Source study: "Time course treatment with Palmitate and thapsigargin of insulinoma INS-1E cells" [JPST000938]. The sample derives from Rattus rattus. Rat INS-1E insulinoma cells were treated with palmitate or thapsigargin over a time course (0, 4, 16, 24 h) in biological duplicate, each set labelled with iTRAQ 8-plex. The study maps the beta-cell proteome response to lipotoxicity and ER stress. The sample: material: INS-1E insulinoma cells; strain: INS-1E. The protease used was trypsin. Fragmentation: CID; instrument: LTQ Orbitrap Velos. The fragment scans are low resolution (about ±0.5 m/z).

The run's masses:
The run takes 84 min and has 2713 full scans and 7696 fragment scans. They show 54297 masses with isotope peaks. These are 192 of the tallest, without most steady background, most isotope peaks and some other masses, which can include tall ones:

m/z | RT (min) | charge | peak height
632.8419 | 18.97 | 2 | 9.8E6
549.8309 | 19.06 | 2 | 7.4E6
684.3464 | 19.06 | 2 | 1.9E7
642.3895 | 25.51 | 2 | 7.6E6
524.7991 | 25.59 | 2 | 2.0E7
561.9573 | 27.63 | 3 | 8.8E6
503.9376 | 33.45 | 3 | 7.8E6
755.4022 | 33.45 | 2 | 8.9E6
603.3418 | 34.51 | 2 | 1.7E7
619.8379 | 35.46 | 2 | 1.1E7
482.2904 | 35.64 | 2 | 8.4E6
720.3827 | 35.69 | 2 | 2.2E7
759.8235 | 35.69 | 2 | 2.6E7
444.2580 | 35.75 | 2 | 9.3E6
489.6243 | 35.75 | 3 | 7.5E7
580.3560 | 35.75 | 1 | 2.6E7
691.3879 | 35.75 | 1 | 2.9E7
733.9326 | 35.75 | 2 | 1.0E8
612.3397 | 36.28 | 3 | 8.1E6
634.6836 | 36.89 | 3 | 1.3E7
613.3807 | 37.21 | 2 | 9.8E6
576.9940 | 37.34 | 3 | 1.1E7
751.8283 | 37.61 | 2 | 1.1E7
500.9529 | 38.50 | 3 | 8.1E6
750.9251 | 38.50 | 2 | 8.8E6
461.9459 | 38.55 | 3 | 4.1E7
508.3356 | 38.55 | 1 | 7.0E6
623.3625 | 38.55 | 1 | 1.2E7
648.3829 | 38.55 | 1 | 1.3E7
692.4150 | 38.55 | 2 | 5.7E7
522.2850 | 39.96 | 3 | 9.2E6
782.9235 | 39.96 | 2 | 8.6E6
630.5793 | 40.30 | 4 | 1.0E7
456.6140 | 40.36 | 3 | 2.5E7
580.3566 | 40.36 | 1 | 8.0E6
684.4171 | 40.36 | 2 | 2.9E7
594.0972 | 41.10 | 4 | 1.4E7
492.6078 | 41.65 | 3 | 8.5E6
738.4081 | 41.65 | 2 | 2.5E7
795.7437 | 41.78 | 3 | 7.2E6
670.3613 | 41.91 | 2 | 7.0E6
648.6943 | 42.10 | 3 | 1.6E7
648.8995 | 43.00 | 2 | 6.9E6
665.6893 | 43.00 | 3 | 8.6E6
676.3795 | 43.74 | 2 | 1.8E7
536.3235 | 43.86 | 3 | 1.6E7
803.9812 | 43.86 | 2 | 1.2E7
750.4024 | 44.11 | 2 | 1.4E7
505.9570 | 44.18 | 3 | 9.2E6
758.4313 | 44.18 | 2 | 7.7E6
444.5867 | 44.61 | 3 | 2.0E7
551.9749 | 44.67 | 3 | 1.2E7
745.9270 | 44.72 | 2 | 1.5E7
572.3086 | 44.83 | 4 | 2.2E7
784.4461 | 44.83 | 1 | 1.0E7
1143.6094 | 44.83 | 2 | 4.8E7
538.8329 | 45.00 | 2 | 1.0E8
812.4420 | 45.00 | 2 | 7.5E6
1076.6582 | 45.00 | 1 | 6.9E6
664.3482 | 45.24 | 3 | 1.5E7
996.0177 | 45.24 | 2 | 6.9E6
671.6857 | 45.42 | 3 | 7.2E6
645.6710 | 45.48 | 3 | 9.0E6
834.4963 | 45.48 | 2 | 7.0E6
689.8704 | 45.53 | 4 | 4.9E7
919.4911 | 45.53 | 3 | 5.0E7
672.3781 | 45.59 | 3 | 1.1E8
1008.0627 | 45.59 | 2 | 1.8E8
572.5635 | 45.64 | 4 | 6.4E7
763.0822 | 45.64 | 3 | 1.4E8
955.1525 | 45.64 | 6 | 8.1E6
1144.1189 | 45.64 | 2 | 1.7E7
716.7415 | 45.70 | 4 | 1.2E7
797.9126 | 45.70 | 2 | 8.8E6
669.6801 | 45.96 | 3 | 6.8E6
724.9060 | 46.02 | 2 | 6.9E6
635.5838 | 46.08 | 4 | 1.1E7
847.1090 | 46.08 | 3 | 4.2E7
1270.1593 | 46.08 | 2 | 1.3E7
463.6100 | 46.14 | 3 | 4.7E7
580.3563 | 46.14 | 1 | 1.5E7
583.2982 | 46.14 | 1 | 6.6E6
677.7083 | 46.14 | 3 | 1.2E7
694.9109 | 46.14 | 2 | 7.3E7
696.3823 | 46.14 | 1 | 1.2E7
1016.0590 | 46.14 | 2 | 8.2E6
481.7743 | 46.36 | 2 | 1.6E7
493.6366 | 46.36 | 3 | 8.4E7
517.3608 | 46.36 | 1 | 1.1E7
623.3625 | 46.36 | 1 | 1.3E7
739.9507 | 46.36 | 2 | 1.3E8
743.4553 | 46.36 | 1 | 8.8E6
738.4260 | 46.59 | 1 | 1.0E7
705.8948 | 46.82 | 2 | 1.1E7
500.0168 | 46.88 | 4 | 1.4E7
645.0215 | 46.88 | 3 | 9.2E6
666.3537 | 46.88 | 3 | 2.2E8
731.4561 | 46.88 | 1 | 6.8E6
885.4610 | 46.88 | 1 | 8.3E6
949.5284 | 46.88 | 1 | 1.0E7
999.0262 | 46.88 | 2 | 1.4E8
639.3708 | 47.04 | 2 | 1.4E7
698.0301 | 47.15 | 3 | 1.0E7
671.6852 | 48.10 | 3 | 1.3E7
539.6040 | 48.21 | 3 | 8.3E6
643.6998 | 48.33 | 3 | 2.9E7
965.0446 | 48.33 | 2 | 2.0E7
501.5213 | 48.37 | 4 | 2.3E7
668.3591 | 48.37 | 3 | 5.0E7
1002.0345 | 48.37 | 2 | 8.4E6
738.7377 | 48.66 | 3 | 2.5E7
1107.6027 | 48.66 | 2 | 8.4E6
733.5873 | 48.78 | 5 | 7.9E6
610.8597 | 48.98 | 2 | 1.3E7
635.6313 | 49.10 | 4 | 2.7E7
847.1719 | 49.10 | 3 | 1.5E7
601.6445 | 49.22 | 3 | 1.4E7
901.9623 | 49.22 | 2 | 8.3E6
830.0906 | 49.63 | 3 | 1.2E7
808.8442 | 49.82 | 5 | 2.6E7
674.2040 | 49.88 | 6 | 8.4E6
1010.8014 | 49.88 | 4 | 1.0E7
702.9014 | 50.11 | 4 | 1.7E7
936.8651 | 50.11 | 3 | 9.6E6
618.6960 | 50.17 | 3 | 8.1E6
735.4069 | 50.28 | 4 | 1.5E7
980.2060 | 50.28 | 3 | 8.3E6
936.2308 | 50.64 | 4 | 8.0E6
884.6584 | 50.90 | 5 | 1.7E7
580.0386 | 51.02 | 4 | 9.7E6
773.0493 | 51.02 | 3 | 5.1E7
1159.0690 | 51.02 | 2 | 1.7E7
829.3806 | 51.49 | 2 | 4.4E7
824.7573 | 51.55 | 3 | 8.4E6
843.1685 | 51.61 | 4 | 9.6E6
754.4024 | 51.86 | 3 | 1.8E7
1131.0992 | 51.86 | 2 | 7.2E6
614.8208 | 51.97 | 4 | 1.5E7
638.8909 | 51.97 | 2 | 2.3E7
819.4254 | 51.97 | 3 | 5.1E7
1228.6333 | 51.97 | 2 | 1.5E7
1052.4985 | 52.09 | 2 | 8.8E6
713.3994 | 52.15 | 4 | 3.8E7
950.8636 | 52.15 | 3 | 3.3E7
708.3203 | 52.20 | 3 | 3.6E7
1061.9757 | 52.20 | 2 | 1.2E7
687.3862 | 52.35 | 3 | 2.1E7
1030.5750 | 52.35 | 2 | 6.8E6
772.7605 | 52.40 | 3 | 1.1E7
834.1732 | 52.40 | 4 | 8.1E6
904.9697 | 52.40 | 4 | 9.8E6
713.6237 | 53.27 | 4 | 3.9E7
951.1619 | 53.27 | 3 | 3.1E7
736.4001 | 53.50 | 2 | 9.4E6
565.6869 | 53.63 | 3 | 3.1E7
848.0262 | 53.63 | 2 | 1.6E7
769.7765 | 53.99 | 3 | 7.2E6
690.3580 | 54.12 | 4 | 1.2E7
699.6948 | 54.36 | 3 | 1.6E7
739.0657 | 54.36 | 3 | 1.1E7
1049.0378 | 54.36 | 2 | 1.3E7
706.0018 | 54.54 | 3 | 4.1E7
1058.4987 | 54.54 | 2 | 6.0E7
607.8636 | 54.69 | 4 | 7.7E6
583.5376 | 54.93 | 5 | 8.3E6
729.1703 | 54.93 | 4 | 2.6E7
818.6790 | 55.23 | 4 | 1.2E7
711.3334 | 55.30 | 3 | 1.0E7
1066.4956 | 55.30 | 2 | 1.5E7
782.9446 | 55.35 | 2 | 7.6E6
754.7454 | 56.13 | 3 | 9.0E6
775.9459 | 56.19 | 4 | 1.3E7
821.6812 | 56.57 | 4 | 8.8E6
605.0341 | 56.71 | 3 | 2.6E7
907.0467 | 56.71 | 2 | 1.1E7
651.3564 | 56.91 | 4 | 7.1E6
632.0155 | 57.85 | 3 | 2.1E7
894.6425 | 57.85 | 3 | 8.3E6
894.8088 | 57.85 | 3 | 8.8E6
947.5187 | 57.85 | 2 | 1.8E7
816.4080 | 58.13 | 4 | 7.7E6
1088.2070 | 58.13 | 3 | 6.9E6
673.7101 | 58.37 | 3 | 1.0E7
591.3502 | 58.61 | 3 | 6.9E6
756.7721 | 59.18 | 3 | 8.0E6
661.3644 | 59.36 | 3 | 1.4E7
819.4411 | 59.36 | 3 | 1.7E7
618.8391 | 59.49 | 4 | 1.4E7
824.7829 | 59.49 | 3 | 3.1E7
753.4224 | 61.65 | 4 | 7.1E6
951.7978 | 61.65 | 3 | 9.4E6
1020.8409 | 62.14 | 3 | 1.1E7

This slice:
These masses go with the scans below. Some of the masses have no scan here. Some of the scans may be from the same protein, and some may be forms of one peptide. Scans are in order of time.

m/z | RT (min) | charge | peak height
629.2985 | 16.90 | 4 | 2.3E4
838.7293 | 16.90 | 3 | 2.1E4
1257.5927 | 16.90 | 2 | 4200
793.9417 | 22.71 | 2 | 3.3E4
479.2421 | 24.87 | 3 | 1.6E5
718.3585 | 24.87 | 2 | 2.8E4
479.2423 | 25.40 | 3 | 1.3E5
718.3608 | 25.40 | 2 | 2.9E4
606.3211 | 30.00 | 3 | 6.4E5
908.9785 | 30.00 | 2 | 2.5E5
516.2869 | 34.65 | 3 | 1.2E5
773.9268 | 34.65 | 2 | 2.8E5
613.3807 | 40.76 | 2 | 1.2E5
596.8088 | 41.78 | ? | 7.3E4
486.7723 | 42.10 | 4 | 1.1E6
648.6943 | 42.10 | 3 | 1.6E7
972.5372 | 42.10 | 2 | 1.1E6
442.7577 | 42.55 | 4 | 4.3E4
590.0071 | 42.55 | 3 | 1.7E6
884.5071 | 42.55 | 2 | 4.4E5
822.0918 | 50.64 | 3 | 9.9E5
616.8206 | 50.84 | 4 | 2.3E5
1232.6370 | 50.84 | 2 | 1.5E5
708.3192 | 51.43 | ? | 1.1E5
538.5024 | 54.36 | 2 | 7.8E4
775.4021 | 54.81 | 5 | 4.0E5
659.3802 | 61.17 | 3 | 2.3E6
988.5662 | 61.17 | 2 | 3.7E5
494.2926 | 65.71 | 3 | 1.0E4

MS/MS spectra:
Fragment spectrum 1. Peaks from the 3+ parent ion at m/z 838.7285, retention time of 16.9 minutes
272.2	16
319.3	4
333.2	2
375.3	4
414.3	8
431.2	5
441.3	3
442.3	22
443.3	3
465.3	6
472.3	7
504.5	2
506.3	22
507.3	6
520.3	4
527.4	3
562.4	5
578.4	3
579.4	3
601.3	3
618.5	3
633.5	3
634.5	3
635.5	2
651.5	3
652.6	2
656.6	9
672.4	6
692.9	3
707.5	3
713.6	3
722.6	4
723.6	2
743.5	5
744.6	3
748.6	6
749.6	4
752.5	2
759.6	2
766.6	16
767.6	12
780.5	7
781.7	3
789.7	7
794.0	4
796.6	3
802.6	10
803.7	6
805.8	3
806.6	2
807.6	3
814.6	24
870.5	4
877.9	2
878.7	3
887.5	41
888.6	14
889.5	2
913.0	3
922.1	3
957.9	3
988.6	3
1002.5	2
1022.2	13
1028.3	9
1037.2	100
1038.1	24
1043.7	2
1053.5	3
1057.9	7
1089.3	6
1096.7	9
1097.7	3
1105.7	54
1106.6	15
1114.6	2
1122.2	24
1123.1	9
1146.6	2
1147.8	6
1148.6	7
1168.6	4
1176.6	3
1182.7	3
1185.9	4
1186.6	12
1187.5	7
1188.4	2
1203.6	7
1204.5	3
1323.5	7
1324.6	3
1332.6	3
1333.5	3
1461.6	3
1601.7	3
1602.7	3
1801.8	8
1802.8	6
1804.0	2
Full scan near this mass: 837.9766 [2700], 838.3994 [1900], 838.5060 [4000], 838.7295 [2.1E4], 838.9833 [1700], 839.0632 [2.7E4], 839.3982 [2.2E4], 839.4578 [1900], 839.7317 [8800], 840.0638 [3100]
Fragment annotation: 272.2 [y2], 414.3 [a1], 442.3 [b1], 443.3 [b1 M+1], 472.3 [y4], 601.3 [y5], 656.6 [b9^2], 672.4 [y6], 713.6 [b11^2], 743.5 [y7], 814.6 [b13^2], 887.5 [y9], 888.6 [y9 M+1], 922.1 [b16^2], 988.6 [y20^2], 1002.5 [y10], 1022.2 [b18^2], 1028.3 [y21-H2O^2 or y21-NH3^2], 1037.2 [y21^2], 1053.5 [b7], 1122.2 [b20^2], 1146.6 [y12], 1182.7 [b8], 1186.6 [y13-NH3], 1187.5 [y13-NH3 M+1], 1203.6 [y13], 1204.5 [y13 M+1], 1332.6 [y14], 1333.5 [y14 M+1], 1461.6 [y15]
Top hit: (itraq8)-HPSARAEEEGGSDGSAAEAEPR (confidence 99%)

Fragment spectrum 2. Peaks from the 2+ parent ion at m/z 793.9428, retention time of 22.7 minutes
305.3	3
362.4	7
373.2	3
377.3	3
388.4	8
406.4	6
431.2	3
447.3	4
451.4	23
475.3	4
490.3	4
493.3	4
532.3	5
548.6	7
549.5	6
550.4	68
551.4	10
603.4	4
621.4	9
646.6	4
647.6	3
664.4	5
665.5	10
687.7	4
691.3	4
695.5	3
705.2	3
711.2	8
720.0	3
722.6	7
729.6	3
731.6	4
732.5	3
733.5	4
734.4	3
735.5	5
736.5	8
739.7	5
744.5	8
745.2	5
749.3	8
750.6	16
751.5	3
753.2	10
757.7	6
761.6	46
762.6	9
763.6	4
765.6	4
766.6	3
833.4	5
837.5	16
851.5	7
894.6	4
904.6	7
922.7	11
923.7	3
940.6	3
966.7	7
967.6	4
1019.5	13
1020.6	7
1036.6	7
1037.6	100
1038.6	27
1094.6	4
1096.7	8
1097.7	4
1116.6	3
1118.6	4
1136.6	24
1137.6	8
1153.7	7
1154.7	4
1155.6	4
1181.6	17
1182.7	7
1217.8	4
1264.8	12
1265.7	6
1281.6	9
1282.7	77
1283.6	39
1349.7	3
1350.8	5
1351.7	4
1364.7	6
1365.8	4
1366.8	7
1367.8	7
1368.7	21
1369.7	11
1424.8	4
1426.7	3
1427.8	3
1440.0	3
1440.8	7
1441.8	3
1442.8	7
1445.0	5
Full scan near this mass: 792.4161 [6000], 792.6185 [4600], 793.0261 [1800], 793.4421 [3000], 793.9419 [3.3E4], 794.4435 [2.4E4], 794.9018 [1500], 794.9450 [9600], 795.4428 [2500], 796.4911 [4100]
Fragment annotation: 406.4 [b1], 451.4 [y1], 475.3 [b2-H2O], 493.3 [b2], 550.4 [y2], 551.4 [y2 M+1], 603.4 [b3-H2O], 621.4 [b3], 665.5 [y3], 733.5 [b4-NH3], 736.5 [y4], 750.6 [b4], 751.5 [b4 M+1], 833.4 [b5-H2O], 837.5 [y5], 851.5 [b5], 904.6 [b6-H2O], 922.7 [b6], 923.7 [b6 M+1], 966.7 [y6], 967.6 [y6 M+1], 1019.5 [b7-H2O], 1037.6 [b7], 1038.6 [b7 M+1], 1094.6 [y7], 1118.6 [b8-H2O], 1136.6 [b8], 1137.6 [b8 M+1], 1181.6 [y8], 1182.7 [y8 M+1]
Top hit: (itraq8)-TSQETADVK(itraq8) (confidence 99%)

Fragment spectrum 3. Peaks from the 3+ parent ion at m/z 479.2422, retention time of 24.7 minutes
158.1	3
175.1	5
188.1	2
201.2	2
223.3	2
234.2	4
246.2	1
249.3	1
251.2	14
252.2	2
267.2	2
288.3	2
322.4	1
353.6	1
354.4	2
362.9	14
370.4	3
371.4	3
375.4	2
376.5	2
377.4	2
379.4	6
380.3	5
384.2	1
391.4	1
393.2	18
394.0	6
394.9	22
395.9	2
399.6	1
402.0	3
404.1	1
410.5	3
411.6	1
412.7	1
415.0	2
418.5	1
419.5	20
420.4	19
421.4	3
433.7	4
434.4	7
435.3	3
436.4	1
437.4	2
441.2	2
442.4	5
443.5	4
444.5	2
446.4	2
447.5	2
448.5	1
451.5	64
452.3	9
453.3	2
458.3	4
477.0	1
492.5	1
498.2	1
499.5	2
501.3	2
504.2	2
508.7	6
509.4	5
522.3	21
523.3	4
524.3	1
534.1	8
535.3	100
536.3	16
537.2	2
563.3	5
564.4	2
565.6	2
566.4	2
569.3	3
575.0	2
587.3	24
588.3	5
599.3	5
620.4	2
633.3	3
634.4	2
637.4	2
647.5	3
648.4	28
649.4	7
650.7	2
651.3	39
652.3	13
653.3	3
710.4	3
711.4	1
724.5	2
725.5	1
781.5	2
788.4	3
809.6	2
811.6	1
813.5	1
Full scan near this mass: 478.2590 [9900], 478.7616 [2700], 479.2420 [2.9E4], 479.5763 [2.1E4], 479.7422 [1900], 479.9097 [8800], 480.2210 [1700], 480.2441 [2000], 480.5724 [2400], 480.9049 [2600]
Fragment annotation: 158.1 [y1-NH3], 175.1 [y1], 393.2 [b4^2], 394.9 [y6^2], 451.5 [y7^2], 501.3 [b6^2], 522.3 [y4], 523.3 [y4 M+1], 535.3 [b2], 536.3 [b2 M+1], 620.4 [a3], 648.4 [b3], 649.4 [b3 M+1], 651.3 [y5], 652.3 [y5 M+1], 788.4 [y6]
Top hit: (itraq8)-DDLHESM(ox)LR (confidence 99%)

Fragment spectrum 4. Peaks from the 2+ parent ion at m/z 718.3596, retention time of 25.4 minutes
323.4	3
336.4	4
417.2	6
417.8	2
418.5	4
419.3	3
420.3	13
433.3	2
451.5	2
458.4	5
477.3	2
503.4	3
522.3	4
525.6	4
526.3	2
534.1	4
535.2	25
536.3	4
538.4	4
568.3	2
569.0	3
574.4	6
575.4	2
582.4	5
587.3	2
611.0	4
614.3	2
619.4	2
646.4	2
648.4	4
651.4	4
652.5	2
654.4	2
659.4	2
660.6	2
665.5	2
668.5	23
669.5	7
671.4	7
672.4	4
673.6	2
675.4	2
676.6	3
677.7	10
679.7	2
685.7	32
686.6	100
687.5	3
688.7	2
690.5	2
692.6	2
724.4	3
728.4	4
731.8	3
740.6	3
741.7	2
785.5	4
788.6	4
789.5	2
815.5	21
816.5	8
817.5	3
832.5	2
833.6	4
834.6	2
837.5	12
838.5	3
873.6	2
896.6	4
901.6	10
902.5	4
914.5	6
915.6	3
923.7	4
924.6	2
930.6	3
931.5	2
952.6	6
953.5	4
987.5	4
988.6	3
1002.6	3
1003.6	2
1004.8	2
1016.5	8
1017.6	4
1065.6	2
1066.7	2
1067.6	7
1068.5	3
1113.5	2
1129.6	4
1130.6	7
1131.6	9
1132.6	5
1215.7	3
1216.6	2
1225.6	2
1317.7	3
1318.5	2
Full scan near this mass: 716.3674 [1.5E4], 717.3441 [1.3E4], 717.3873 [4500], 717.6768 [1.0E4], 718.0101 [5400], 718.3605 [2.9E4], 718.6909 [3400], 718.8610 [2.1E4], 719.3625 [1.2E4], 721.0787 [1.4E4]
Same neutral mass as scan 3, in a different charge state. Shared peaks include scan 3's b2, b3, y4 and y5.
Fragment annotation: 420.3 [b1], 522.3 [y4], 535.2 [b2], 536.3 [b2 M+1], 648.4 [b3], 651.4 [y5], 652.5 [y5 M+1], 785.5 [b4], 896.6 [b5-H2O], 901.6 [y7], 902.5 [y7 M+1], 914.5 [b5], 915.6 [b5 M+1], 1016.5 [y8], 1017.6 [y8 M+1], 1130.6 [b7-H2O]
Top hit: (itraq8)-DDLHESM(ox)LR (confidence 90%)

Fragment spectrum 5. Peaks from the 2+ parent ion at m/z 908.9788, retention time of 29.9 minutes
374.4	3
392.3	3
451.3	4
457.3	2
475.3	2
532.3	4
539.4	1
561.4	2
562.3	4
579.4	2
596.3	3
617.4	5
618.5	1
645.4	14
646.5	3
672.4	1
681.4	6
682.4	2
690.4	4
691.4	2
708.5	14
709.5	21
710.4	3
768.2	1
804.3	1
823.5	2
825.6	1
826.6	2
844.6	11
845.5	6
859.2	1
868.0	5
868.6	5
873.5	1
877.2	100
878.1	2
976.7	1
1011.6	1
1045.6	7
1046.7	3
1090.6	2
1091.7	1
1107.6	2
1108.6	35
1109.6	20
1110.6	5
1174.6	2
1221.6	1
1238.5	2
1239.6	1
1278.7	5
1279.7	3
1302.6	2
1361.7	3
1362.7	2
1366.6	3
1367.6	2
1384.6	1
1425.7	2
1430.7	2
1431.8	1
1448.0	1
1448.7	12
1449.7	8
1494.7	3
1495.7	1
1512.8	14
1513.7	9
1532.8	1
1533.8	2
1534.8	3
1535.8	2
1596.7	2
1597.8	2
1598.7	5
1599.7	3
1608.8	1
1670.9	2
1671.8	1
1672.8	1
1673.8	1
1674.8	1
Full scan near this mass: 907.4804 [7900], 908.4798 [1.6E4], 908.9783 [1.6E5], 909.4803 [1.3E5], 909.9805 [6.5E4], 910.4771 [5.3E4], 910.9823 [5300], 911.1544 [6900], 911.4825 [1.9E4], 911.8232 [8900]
Fragment annotation: 392.3 [b1], 451.3 [y1], 562.3 [y2-NH3], 579.4 [y2], 596.3 [b3], 681.4 [a4], 690.4 [y3-H2O], 708.5 [y3], 709.5 [b4], 710.4 [b4 M+1], 823.5 [y4], 1108.6 [y7], 1109.6 [b8], 1110.6 [b8 M+1], 1278.7 [y9], 1279.7 [y9 M+1], 1366.6 [b10], 1367.6 [b10 M+1]
Top hit: (itraq8)-SM(ox)GLPTSDEQK(itraq8) (confidence 99%)

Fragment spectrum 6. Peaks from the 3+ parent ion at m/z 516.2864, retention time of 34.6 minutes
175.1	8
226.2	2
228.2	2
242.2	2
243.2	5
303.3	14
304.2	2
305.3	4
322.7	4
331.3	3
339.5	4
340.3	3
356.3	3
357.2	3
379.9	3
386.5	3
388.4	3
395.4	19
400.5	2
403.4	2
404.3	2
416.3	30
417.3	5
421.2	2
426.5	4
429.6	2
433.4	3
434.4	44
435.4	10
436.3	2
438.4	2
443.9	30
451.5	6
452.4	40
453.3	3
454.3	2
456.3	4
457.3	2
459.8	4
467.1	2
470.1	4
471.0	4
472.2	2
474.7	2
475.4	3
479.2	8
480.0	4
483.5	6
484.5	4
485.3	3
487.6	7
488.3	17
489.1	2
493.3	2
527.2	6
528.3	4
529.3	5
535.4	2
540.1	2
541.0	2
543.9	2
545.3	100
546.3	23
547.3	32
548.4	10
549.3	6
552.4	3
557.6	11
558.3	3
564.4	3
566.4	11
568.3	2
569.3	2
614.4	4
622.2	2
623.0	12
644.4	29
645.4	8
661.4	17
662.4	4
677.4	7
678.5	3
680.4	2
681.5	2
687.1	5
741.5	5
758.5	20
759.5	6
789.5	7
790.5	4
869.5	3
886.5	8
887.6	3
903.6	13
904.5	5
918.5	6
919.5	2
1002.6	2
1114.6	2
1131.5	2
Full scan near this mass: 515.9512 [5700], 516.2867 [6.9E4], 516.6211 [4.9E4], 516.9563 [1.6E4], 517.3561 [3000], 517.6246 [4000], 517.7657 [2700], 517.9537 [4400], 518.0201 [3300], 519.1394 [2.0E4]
Fragment annotation: 175.1 [y1], 303.3 [y2], 379.9 [y6^2], 395.4 [b4^2], 416.3 [y3], 417.3 [y3 M+1], 434.4 [b1], 435.4 [b1 M+1], 443.9 [y7^2], 452.4 [b5^2], 545.3 [y4], 546.3 [y4 M+1], 547.3 [b2], 548.4 [b2 M+1], 557.6 [y9^2 or b7-H2O^2], 566.4 [b7^2], 623.0 [b8^2], 644.4 [y5], 645.4 [y5 M+1], 661.4 [b3], 662.4 [b3 M+1], 758.5 [y6], 759.5 [y6 M+1], 789.5 [b4], 790.5 [b4 M+1], 886.5 [y7], 887.6 [y7 M+1], 903.6 [b5], 904.5 [b5 M+1], 1002.6 [b6]
Top hit: (itraq8)-EINQNVEIQR (confidence 99%)

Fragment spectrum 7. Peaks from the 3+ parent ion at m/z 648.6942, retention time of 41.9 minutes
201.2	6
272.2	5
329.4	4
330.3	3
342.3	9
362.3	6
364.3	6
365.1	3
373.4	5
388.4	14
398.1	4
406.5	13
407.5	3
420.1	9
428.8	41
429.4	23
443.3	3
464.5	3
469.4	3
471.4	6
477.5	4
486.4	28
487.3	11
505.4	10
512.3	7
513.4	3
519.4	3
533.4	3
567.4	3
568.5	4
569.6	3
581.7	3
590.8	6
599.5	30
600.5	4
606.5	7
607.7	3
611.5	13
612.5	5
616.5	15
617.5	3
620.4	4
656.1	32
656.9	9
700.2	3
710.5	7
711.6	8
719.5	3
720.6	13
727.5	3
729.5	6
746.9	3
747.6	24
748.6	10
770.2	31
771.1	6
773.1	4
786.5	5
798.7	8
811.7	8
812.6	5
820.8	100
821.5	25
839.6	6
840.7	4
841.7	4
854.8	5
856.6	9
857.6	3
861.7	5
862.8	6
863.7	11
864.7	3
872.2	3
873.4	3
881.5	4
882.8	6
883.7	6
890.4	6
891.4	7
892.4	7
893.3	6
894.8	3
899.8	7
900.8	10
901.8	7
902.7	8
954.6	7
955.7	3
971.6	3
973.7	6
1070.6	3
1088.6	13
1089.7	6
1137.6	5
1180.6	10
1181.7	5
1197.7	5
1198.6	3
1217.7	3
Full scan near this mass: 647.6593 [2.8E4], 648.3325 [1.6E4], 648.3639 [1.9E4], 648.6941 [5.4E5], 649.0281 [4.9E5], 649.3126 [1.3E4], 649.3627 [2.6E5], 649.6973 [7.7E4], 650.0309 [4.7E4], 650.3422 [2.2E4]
Fragment annotation: 272.2 [y2], 373.4 [y3], 406.5 [b1], 407.5 [b1 M+1], 420.1 [y7-H2O^2], 428.8 [y7^2], 486.4 [y8^2], 505.4 [b2], 599.5 [y10^2], 606.5 [a3], 611.5 [y5-NH3], 612.5 [y5-NH3 M+1], 616.5 [b3-H2O], 617.5 [b3-H2O M+1], 656.1 [y11^2], 711.6 [y12-H2O^2], 720.6 [y12^2], 727.5 [y6], 729.5 [b4-H2O], 747.6 [b4], 748.6 [b4 M+1], 770.2 [y13^2], 856.6 [y7], 857.6 [y7 M+1], 971.6 [y8], 973.7 [b6], 1088.6 [b7], 1089.7 [b7 M+1], 1180.6 [y10-NH3], 1181.7 [y10-NH3 M+1], 1197.7 [y10], 1198.6 [y10 M+1], 1217.7 [b8]
Top hit: (itraq8)-TVEIPEDEVVRTPR (confidence 99%)

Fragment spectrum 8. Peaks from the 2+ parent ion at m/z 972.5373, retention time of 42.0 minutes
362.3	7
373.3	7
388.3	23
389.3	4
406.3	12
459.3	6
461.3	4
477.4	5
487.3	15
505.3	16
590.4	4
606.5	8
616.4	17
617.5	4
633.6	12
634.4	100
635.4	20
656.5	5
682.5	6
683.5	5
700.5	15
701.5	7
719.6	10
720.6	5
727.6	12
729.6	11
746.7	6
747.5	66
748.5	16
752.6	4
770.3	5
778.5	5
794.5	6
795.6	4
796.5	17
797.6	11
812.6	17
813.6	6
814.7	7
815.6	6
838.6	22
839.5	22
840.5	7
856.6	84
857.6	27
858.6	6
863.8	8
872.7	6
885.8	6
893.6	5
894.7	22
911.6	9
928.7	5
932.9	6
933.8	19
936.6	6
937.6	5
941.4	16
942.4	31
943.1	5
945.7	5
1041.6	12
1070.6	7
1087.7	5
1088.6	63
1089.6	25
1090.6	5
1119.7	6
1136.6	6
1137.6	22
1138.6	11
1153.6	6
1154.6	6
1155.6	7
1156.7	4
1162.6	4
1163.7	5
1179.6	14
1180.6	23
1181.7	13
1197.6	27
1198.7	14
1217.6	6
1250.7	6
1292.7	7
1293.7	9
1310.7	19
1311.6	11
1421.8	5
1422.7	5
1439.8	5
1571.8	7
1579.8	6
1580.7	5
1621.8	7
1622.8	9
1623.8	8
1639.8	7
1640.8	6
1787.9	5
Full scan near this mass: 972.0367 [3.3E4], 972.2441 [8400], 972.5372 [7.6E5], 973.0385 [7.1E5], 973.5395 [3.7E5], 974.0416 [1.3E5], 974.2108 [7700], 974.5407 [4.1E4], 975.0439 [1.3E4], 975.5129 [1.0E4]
The same neutral mass as scan 7, at another charge and at about the same time. Shared peaks include scan 7's b2, b4, b7, b8, y3, y6, y7 and y10.
Fragment annotation: 373.3 [y3], 406.3 [b1], 477.4 [a2], 487.3 [b2-H2O], 505.3 [b2], 606.5 [a3], 616.4 [b3-H2O], 617.5 [b3-H2O M+1], 634.4 [b3], 635.4 [b3 M+1], 719.6 [a4], 727.6 [y6], 729.6 [b4-H2O], 747.5 [b4], 748.5 [b4 M+1], 838.6 [y7-H2O], 839.5 [y7-NH3], 840.5 [y7-NH3 M+1], 856.6 [y7], 857.6 [y7 M+1], 945.7 [a6], 1070.6 [b7-H2O], 1088.6 [b7], 1089.6 [b7 M+1], 1179.6 [y10-H2O], 1180.6 [y10-NH3], 1181.7 [y10-NH3 M+1], 1197.6 [y10], 1198.7 [y10 M+1], 1217.6 [b8], 1292.7 [y11-H2O], 1293.7 [y11-NH3], 1310.7 [y11], 1311.6 [y11 M+1], 1421.8 [y12-H2O], 1422.7 [y12-NH3], 1439.8 [y12], 1571.8 [b11]
Top hit: (itraq8)-TVEIPEDEVVRTPR (confidence 99%)

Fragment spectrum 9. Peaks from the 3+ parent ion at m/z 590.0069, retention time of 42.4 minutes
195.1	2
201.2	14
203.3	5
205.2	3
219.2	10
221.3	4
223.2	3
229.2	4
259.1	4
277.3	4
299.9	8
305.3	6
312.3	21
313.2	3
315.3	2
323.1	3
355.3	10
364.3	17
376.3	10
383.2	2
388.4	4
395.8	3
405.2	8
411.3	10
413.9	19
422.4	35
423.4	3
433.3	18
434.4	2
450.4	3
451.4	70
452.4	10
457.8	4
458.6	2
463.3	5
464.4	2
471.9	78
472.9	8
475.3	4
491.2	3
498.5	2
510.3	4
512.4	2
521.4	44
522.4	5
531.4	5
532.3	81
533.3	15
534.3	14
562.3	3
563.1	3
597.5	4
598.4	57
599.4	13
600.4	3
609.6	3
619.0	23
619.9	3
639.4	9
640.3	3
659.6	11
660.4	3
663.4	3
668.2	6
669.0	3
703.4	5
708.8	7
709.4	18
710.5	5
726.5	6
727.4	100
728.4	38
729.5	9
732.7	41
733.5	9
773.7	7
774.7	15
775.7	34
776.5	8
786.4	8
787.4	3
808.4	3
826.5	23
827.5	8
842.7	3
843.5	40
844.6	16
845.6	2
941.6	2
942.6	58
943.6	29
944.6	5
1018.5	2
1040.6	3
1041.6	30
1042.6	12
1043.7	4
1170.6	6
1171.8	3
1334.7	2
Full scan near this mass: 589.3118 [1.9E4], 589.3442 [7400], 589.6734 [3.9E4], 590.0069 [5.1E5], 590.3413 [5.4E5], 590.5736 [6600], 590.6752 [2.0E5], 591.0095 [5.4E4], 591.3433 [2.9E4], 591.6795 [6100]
Fragment annotation: 364.3 [y3^2], 422.4 [b5^2], 433.3 [b1], 451.4 [y1], 452.4 [y1 M+1], 471.9 [b6^2], 532.3 [b2], 533.3 [b2 M+1], 598.4 [y2], 599.4 [y2 M+1], 619.0 [y8^2], 659.6 [b9^2 or y9-H2O^2], 709.4 [y3-H2O], 727.4 [y3], 826.5 [y4], 827.5 [y4 M+1], 843.5 [b5], 844.6 [b5 M+1], 942.6 [b6], 943.6 [b6 M+1], 1040.6 [y6], 1041.6 [b7], 1042.6 [b7 M+1], 1170.6 [b8], 1171.8 [b8 M+1]
Top hit: (itraq8)-QVPVDVVEM(ox)K(itraq8) (confidence 99%)

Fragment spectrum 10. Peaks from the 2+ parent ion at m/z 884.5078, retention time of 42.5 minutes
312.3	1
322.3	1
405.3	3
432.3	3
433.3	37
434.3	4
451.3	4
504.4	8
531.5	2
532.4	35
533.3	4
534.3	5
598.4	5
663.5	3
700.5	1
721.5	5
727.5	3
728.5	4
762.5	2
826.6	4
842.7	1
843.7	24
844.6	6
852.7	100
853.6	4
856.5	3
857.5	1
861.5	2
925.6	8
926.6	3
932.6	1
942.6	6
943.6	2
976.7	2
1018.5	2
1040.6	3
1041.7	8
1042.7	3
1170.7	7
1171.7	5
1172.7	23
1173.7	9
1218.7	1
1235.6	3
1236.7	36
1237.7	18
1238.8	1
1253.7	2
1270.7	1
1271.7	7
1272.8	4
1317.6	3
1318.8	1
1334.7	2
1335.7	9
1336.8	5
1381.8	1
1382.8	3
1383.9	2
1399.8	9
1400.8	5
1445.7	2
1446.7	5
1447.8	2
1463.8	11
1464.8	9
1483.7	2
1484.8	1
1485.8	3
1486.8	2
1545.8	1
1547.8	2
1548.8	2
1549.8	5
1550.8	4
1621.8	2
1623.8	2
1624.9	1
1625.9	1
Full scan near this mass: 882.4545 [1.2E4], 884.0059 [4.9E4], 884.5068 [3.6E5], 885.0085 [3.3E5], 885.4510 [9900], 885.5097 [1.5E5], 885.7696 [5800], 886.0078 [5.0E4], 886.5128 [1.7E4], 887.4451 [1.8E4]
The same neutral mass as scan 9, at another charge and at about the same time. The peaks in common include that scan's b5, b6, b7, b8, y1, y2, y3 and y6.
Fragment annotation: 405.3 [a1], 433.3 [b1], 451.3 [y1], 504.4 [a2], 532.4 [b2], 533.3 [b2 M+1], 598.4 [y2], 727.5 [y3], 728.5 [b4], 843.7 [b5], 844.6 [b5 M+1], 925.6 [y5], 926.6 [y5 M+1], 942.6 [b6], 943.6 [b6 M+1], 1040.6 [y6], 1041.7 [b7], 1042.7 [b7 M+1], 1170.7 [b8], 1171.7 [b8 M+1], 1218.7 [y8-H2O], 1236.7 [y8], 1237.7 [y8 M+1], 1317.6 [b9], 1335.7 [y9], 1336.8 [y9 M+1]
Top hit: (itraq8)-QVPVDVVEM(ox)K(itraq8) (confidence 99%)

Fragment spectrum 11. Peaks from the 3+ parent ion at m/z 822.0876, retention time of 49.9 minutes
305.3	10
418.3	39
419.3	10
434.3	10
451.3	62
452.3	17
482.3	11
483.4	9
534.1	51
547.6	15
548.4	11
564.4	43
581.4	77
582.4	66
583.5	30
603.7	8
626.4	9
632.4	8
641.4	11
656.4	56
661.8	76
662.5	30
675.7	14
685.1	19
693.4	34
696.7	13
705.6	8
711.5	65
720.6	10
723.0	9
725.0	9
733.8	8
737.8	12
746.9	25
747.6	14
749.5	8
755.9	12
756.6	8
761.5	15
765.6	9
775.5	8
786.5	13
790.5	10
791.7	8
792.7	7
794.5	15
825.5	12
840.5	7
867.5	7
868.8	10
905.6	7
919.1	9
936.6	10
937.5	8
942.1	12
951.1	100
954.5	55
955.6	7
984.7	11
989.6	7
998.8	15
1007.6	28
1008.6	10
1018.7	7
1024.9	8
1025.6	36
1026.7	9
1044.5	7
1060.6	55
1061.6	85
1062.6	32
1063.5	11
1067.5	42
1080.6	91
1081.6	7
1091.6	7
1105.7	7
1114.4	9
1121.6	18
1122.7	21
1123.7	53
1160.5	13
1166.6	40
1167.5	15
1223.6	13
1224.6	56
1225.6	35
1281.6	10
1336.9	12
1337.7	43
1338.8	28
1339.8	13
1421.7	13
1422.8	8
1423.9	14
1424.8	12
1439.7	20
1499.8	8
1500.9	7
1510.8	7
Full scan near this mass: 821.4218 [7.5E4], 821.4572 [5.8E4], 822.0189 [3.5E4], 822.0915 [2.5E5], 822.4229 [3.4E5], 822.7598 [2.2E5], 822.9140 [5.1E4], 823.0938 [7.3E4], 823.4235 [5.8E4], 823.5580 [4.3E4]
Fragment annotation: 434.3 [y1-NH3], 451.3 [y1], 564.4 [y2], 632.4 [b9-H2O^2], 656.4 [b3], 685.1 [b10^2], 693.4 [y3-H2O], 711.5 [y3], 720.6 [b11^2], 746.9 [b12-H2O^2 or y11-H2O^2], 755.9 [y11^2 or b12^2], 825.5 [y4], 840.5 [b5], 942.1 [b15-H2O^2], 951.1 [b15^2], 954.5 [y5], 955.6 [y5 M+1], 1025.6 [y6], 1026.7 [y6 M+1], 1067.5 [b7], 1166.6 [b8], 1167.5 [b8 M+1], 1281.6 [b9], 1421.7 [b11-H2O], 1422.8 [b11-H2O M+1], 1439.7 [b11]
Top hit: (itraq8)-M(ox)GFPSNIVDSAAENM(ox)IK(itraq8) (confidence 90%)

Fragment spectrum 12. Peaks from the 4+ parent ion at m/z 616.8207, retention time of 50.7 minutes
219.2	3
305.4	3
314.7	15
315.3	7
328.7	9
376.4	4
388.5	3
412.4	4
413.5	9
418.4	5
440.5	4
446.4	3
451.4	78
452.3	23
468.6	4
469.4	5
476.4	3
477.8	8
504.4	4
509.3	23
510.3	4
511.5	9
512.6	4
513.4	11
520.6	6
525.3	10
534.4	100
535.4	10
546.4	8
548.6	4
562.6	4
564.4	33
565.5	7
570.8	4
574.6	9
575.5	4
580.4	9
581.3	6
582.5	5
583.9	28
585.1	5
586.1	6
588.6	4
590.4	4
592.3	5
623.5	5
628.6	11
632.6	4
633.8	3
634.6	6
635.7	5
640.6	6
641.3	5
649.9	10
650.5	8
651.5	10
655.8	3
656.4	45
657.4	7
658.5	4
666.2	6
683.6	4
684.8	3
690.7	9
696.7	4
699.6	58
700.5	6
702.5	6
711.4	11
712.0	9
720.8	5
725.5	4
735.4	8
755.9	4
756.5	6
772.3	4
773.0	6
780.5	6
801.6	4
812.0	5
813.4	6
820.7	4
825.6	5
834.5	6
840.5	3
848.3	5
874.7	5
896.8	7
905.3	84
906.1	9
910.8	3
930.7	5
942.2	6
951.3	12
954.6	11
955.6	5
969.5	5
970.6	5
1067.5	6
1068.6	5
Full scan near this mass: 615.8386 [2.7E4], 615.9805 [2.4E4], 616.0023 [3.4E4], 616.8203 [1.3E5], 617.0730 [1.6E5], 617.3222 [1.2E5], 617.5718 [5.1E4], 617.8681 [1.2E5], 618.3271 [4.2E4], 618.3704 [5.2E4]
Same neutral mass as scan 11, at another charge. The peaks in common include scan 11's b5, b7, b15^2, y1, y2, y3, y4 and y5.
Fragment annotation: 413.5 [y4^2], 451.4 [y1], 509.3 [b2], 510.3 [b2 M+1], 513.4 [y6^2], 534.4 [b7^2], 546.4 [y2-H2O], 564.4 [y2], 565.5 [y2 M+1], 592.3 [y8^2], 649.9 [y9^2], 656.4 [b3], 657.4 [b3 M+1], 699.6 [y10^2], 711.4 [y3], 735.4 [b4-H2O], 825.6 [y4], 840.5 [b5], 905.3 [y14^2], 951.3 [b15^2], 954.6 [y5], 955.6 [y5 M+1], 1067.5 [b7]
Top hit: (itraq8)-M(ox)GFPSNIVDSAAENM(ox)IK(itraq8) (confidence 99%)

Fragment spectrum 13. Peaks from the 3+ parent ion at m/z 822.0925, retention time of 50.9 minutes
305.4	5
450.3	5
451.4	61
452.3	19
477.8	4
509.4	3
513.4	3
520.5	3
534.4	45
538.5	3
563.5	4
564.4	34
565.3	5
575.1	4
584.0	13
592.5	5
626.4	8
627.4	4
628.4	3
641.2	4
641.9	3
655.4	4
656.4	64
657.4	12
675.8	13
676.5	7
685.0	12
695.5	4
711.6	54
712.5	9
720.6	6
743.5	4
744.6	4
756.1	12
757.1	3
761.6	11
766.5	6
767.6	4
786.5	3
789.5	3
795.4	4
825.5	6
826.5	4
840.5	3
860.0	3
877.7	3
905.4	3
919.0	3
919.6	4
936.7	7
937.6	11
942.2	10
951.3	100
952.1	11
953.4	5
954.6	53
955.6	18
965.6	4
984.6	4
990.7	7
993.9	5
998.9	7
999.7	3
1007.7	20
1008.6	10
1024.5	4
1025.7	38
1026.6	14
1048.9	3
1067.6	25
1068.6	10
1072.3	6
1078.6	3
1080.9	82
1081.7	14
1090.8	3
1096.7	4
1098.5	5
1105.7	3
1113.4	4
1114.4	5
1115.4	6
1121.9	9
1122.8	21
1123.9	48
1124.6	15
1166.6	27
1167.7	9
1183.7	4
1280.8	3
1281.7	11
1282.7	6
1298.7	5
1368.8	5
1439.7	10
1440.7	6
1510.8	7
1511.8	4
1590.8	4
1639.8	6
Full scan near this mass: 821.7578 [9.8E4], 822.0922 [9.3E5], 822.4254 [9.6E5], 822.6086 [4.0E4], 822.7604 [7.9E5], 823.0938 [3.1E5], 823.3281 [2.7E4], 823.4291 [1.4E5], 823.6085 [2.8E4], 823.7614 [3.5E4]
The same neutral mass as scan 12, at another charge and at about the same time. Shared peaks include that scan's b15^2, y1, y2, y3, y4, y5, y6^2 and y8^2.
Fragment annotation: 451.4 [y1], 509.4 [b2], 513.4 [y6^2], 534.4 [b7^2], 564.4 [y2], 565.3 [y2 M+1], 592.5 [y8^2], 656.4 [b3], 657.4 [b3 M+1], 675.8 [b10-H2O^2], 685.0 [b10^2], 711.6 [y3], 712.5 [y3 M+1], 720.6 [b11^2], 756.1 [b12^2 or y11^2], 825.5 [y4], 826.5 [y4 M+1], 840.5 [b5], 877.7 [b14^2], 937.6 [y5-NH3 or b6-NH3], 942.2 [b15-H2O^2], 951.3 [b15^2], 954.6 [y5], 955.6 [y5 M+1], 1025.7 [y6], 1026.6 [y6 M+1], 1067.6 [b7], 1068.6 [b7 M+1], 1096.7 [y7], 1166.6 [b8 or y8-NH3], 1183.7 [y8], 1281.7 [b9 or y9-NH3], 1298.7 [y9], 1368.8 [b10], 1439.7 [b11], 1440.7 [b11 M+1], 1639.8 [b13]
Top hit: (itraq8)-M(ox)GFPSNIVDSAAENM(ox)IK(itraq8) (confidence 99%)

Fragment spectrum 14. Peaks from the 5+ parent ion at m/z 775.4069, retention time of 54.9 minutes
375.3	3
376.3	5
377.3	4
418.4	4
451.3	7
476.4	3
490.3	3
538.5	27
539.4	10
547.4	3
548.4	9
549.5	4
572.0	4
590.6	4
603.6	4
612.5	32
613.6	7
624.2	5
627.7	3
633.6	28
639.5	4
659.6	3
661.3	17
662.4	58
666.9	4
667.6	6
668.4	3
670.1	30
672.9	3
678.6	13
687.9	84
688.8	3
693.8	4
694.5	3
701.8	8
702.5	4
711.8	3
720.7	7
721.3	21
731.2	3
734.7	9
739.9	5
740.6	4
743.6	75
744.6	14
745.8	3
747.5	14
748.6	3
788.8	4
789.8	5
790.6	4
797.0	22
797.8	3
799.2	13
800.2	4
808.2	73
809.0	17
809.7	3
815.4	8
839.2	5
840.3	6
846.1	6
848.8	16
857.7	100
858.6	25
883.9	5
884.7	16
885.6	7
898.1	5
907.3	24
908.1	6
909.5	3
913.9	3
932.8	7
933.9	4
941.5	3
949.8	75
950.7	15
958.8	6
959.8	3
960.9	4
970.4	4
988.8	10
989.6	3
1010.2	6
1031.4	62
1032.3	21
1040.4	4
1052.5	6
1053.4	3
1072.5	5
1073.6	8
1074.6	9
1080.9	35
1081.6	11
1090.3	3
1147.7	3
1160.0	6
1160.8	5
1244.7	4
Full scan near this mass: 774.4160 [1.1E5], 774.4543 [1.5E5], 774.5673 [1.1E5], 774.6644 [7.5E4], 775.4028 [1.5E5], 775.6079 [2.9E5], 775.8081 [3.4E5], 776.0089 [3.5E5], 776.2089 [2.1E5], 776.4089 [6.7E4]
Fragment annotation: 375.3 [y3], 376.3 [a1], 612.5 [y8^2], 633.6 [b14^3], 678.6 [b9^2], 687.9 [b15^3], 743.6 [y10^2], 808.2 [y11^2], 857.7 [y12^2], 907.3 [y13^2], 949.8 [b14^2], 988.8 [y14^2], 1031.4 [b15^2], 1080.9 [b16^2], 1147.7 [b7], 1244.7 [b8]
Top hit: (itraq8)-VEHINLHPE(-h2o)LDGQEYVVEFDFPGK(itraq8)DSIR (confidence 65%) or (itraq8)-VEHINLHPELD(-h2o)GQEYVVEFDFPGK(itraq8)DSIR (confidence 10%)

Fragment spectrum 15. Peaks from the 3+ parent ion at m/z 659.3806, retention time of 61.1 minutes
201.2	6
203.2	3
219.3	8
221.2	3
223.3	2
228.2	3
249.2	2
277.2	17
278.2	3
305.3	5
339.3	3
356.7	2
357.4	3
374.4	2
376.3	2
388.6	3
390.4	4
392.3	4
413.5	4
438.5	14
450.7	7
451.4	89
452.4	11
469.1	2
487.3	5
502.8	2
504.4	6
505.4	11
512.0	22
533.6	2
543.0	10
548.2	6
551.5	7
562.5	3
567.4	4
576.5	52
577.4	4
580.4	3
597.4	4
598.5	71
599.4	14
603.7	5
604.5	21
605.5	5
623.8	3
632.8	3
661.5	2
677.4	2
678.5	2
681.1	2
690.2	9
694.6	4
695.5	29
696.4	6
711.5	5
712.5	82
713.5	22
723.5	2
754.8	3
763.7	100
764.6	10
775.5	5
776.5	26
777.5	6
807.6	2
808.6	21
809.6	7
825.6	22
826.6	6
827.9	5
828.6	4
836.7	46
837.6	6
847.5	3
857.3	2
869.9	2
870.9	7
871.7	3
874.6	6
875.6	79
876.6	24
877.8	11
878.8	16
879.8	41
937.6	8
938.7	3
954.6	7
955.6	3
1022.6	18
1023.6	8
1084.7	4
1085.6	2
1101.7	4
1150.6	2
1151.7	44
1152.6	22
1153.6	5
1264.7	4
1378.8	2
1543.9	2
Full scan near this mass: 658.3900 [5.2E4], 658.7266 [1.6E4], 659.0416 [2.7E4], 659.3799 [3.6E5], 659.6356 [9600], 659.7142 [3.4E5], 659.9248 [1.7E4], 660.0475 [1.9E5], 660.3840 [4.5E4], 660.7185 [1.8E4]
Fragment annotation: 392.3 [b1], 438.5 [b6^2], 451.4 [y1], 452.4 [y1 M+1], 487.3 [b2-H2O], 505.4 [b2], 512.0 [b7^2], 551.5 [y6^2], 576.5 [a3 or b8^2], 580.4 [y2-H2O], 598.5 [y2], 599.4 [y2 M+1], 604.5 [b3], 605.5 [b3 M+1], 661.5 [b4], 690.2 [b10^2], 695.5 [y3-NH3], 696.4 [y3-NH3 M+1], 712.5 [y3], 713.5 [y3 M+1], 763.7 [b11^2], 776.5 [b5], 777.5 [b5 M+1], 807.6 [y4-H2O], 808.6 [y4-NH3], 809.6 [y4-NH3 M+1], 825.6 [y4], 826.6 [y4 M+1], 875.6 [b6], 876.6 [b6 M+1], 937.6 [y5-NH3], 938.7 [y5-NH3 M+1], 954.6 [y5], 955.6 [y5 M+1], 1022.6 [b7], 1023.6 [b7 M+1], 1084.7 [y6-NH3], 1085.6 [y6-NH3 M+1], 1101.7 [y6], 1151.7 [b8], 1152.6 [b8 M+1], 1378.8 [b10]
Top hit: (itraq8)-SLVGDVFELNFK(itraq8) (confidence 99%)

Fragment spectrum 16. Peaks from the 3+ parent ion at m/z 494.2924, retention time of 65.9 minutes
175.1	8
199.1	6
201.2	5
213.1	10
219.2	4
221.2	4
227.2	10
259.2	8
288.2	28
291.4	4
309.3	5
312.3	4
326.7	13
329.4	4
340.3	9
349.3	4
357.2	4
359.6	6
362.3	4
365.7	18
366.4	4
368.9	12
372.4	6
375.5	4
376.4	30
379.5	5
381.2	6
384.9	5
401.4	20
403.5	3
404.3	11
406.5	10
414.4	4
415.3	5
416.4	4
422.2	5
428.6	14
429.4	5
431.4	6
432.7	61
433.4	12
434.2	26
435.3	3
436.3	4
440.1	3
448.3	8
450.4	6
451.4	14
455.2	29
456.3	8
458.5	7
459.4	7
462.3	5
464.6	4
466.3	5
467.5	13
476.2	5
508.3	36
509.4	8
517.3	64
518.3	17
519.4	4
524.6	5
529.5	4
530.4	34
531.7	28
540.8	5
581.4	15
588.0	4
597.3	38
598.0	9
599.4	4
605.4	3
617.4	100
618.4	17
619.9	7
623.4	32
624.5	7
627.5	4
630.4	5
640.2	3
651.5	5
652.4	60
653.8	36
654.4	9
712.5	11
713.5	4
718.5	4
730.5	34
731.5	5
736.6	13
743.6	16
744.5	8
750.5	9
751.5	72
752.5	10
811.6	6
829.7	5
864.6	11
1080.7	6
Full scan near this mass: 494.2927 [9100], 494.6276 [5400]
Fragment annotation: 175.1 [y1], 288.2 [y2], 309.3 [y5^2], 365.7 [y6^2], 376.4 [b4^2], 401.4 [y3], 415.3 [y7^2], 432.7 [b5^2], 434.2 [b1], 435.3 [b1 M+1], 467.5 [b6-H2O^2], 530.4 [y4], 540.8 [b7^2], 581.4 [b2], 597.3 [b8^2], 617.4 [y5], 618.4 [y5 M+1], 652.4 [b3], 653.8 [b9^2], 712.5 [y6-H2O], 730.5 [y6], 731.5 [y6 M+1], 751.5 [b4], 752.5 [b4 M+1], 829.7 [y7], 864.6 [b5], 1080.7 [b7]
Top hit: (itraq8)-EFAVLSELLR (confidence 99%)

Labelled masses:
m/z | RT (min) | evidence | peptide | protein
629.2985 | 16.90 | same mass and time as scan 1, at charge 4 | (itraq8)-HPSARAEEEGGSDGSAAEAEPR | Eif3b
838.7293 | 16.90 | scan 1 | (itraq8)-HPSARAEEEGGSDGSAAEAEPR | Eif3b
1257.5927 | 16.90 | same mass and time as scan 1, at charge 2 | (itraq8)-HPSARAEEEGGSDGSAAEAEPR | Eif3b
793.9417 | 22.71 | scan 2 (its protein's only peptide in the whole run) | (itraq8)-TSQETADVK(itraq8) | Nup93 (rests on one peptide)
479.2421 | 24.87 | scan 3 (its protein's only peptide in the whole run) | (itraq8)-DDLHESM(ox)LR | Dst (rests on one peptide)
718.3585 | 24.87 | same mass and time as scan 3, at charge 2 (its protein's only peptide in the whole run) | (itraq8)-DDLHESM(ox)LR | Dst (rests on one peptide)
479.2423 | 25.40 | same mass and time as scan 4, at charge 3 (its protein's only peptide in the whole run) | (itraq8)-DDLHESM(ox)LR | Dst (rests on one peptide)
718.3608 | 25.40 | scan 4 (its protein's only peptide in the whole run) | (itraq8)-DDLHESM(ox)LR | Dst (rests on one peptide)
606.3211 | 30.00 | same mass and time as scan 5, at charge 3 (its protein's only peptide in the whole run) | (itraq8)-SM(ox)GLPTSDEQK(itraq8) | Nudc (rests on one peptide)
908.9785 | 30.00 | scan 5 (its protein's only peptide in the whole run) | (itraq8)-SM(ox)GLPTSDEQK(itraq8) | Nudc (rests on one peptide)
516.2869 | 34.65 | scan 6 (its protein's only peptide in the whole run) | (itraq8)-EINQNVEIQR | Bicd2 (rests on one peptide)
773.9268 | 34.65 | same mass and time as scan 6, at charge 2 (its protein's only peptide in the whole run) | (itraq8)-EINQNVEIQR | Bicd2 (rests on one peptide)
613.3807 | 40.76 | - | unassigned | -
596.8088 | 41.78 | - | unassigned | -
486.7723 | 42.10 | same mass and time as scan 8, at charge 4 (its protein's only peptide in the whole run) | (itraq8)-TVEIPEDEVVRTPR | Mtdh (rests on one peptide)
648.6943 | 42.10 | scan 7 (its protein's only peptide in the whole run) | (itraq8)-TVEIPEDEVVRTPR | Mtdh (rests on one peptide)
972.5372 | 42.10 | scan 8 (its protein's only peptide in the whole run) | (itraq8)-TVEIPEDEVVRTPR | Mtdh (rests on one peptide)
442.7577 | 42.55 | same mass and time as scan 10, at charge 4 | (itraq8)-QVPVDVVEM(ox)K(itraq8) | Eif3b
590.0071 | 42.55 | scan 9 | (itraq8)-QVPVDVVEM(ox)K(itraq8) | Eif3b
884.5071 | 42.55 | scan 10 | (itraq8)-QVPVDVVEM(ox)K(itraq8) | Eif3b
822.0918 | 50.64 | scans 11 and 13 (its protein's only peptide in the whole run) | (itraq8)-M(ox)GFPSNIVDSAAENM(ox)IK(itraq8) | Sucla2 (rests on one peptide)
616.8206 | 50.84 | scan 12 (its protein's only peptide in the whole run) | (itraq8)-M(ox)GFPSNIVDSAAENM(ox)IK(itraq8) | Sucla2 (rests on one peptide)
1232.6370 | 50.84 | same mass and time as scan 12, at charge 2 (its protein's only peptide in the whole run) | (itraq8)-M(ox)GFPSNIVDSAAENM(ox)IK(itraq8) | Sucla2 (rests on one peptide)
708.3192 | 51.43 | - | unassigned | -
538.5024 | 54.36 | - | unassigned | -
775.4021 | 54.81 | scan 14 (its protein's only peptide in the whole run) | (itraq8)-VEHINLHPE(-h2o)LDGQEYVVEFDFPGK(itraq8)DSIR (uncertain) | Top1, if the peptide is right (rests on one peptide)
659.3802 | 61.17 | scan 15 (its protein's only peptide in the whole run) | (itraq8)-SLVGDVFELNFK(itraq8) | Rpn2 (rests on one peptide)
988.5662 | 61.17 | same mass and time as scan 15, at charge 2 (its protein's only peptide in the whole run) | (itraq8)-SLVGDVFELNFK(itraq8) | Rpn2 (rests on one peptide)
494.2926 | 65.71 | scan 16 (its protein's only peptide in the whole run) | (itraq8)-EFAVLSELLR | Ralgdsl2 (rests on one peptide)

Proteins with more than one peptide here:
- Scans 1, 9 and 10: 2 peptides of Eukaryotic translation initiation factor 3 subunit B (Eif3b, Q4G061, Rattus norvegicus). These scans cover residues 103-124 and 536-545 of its 797 residues.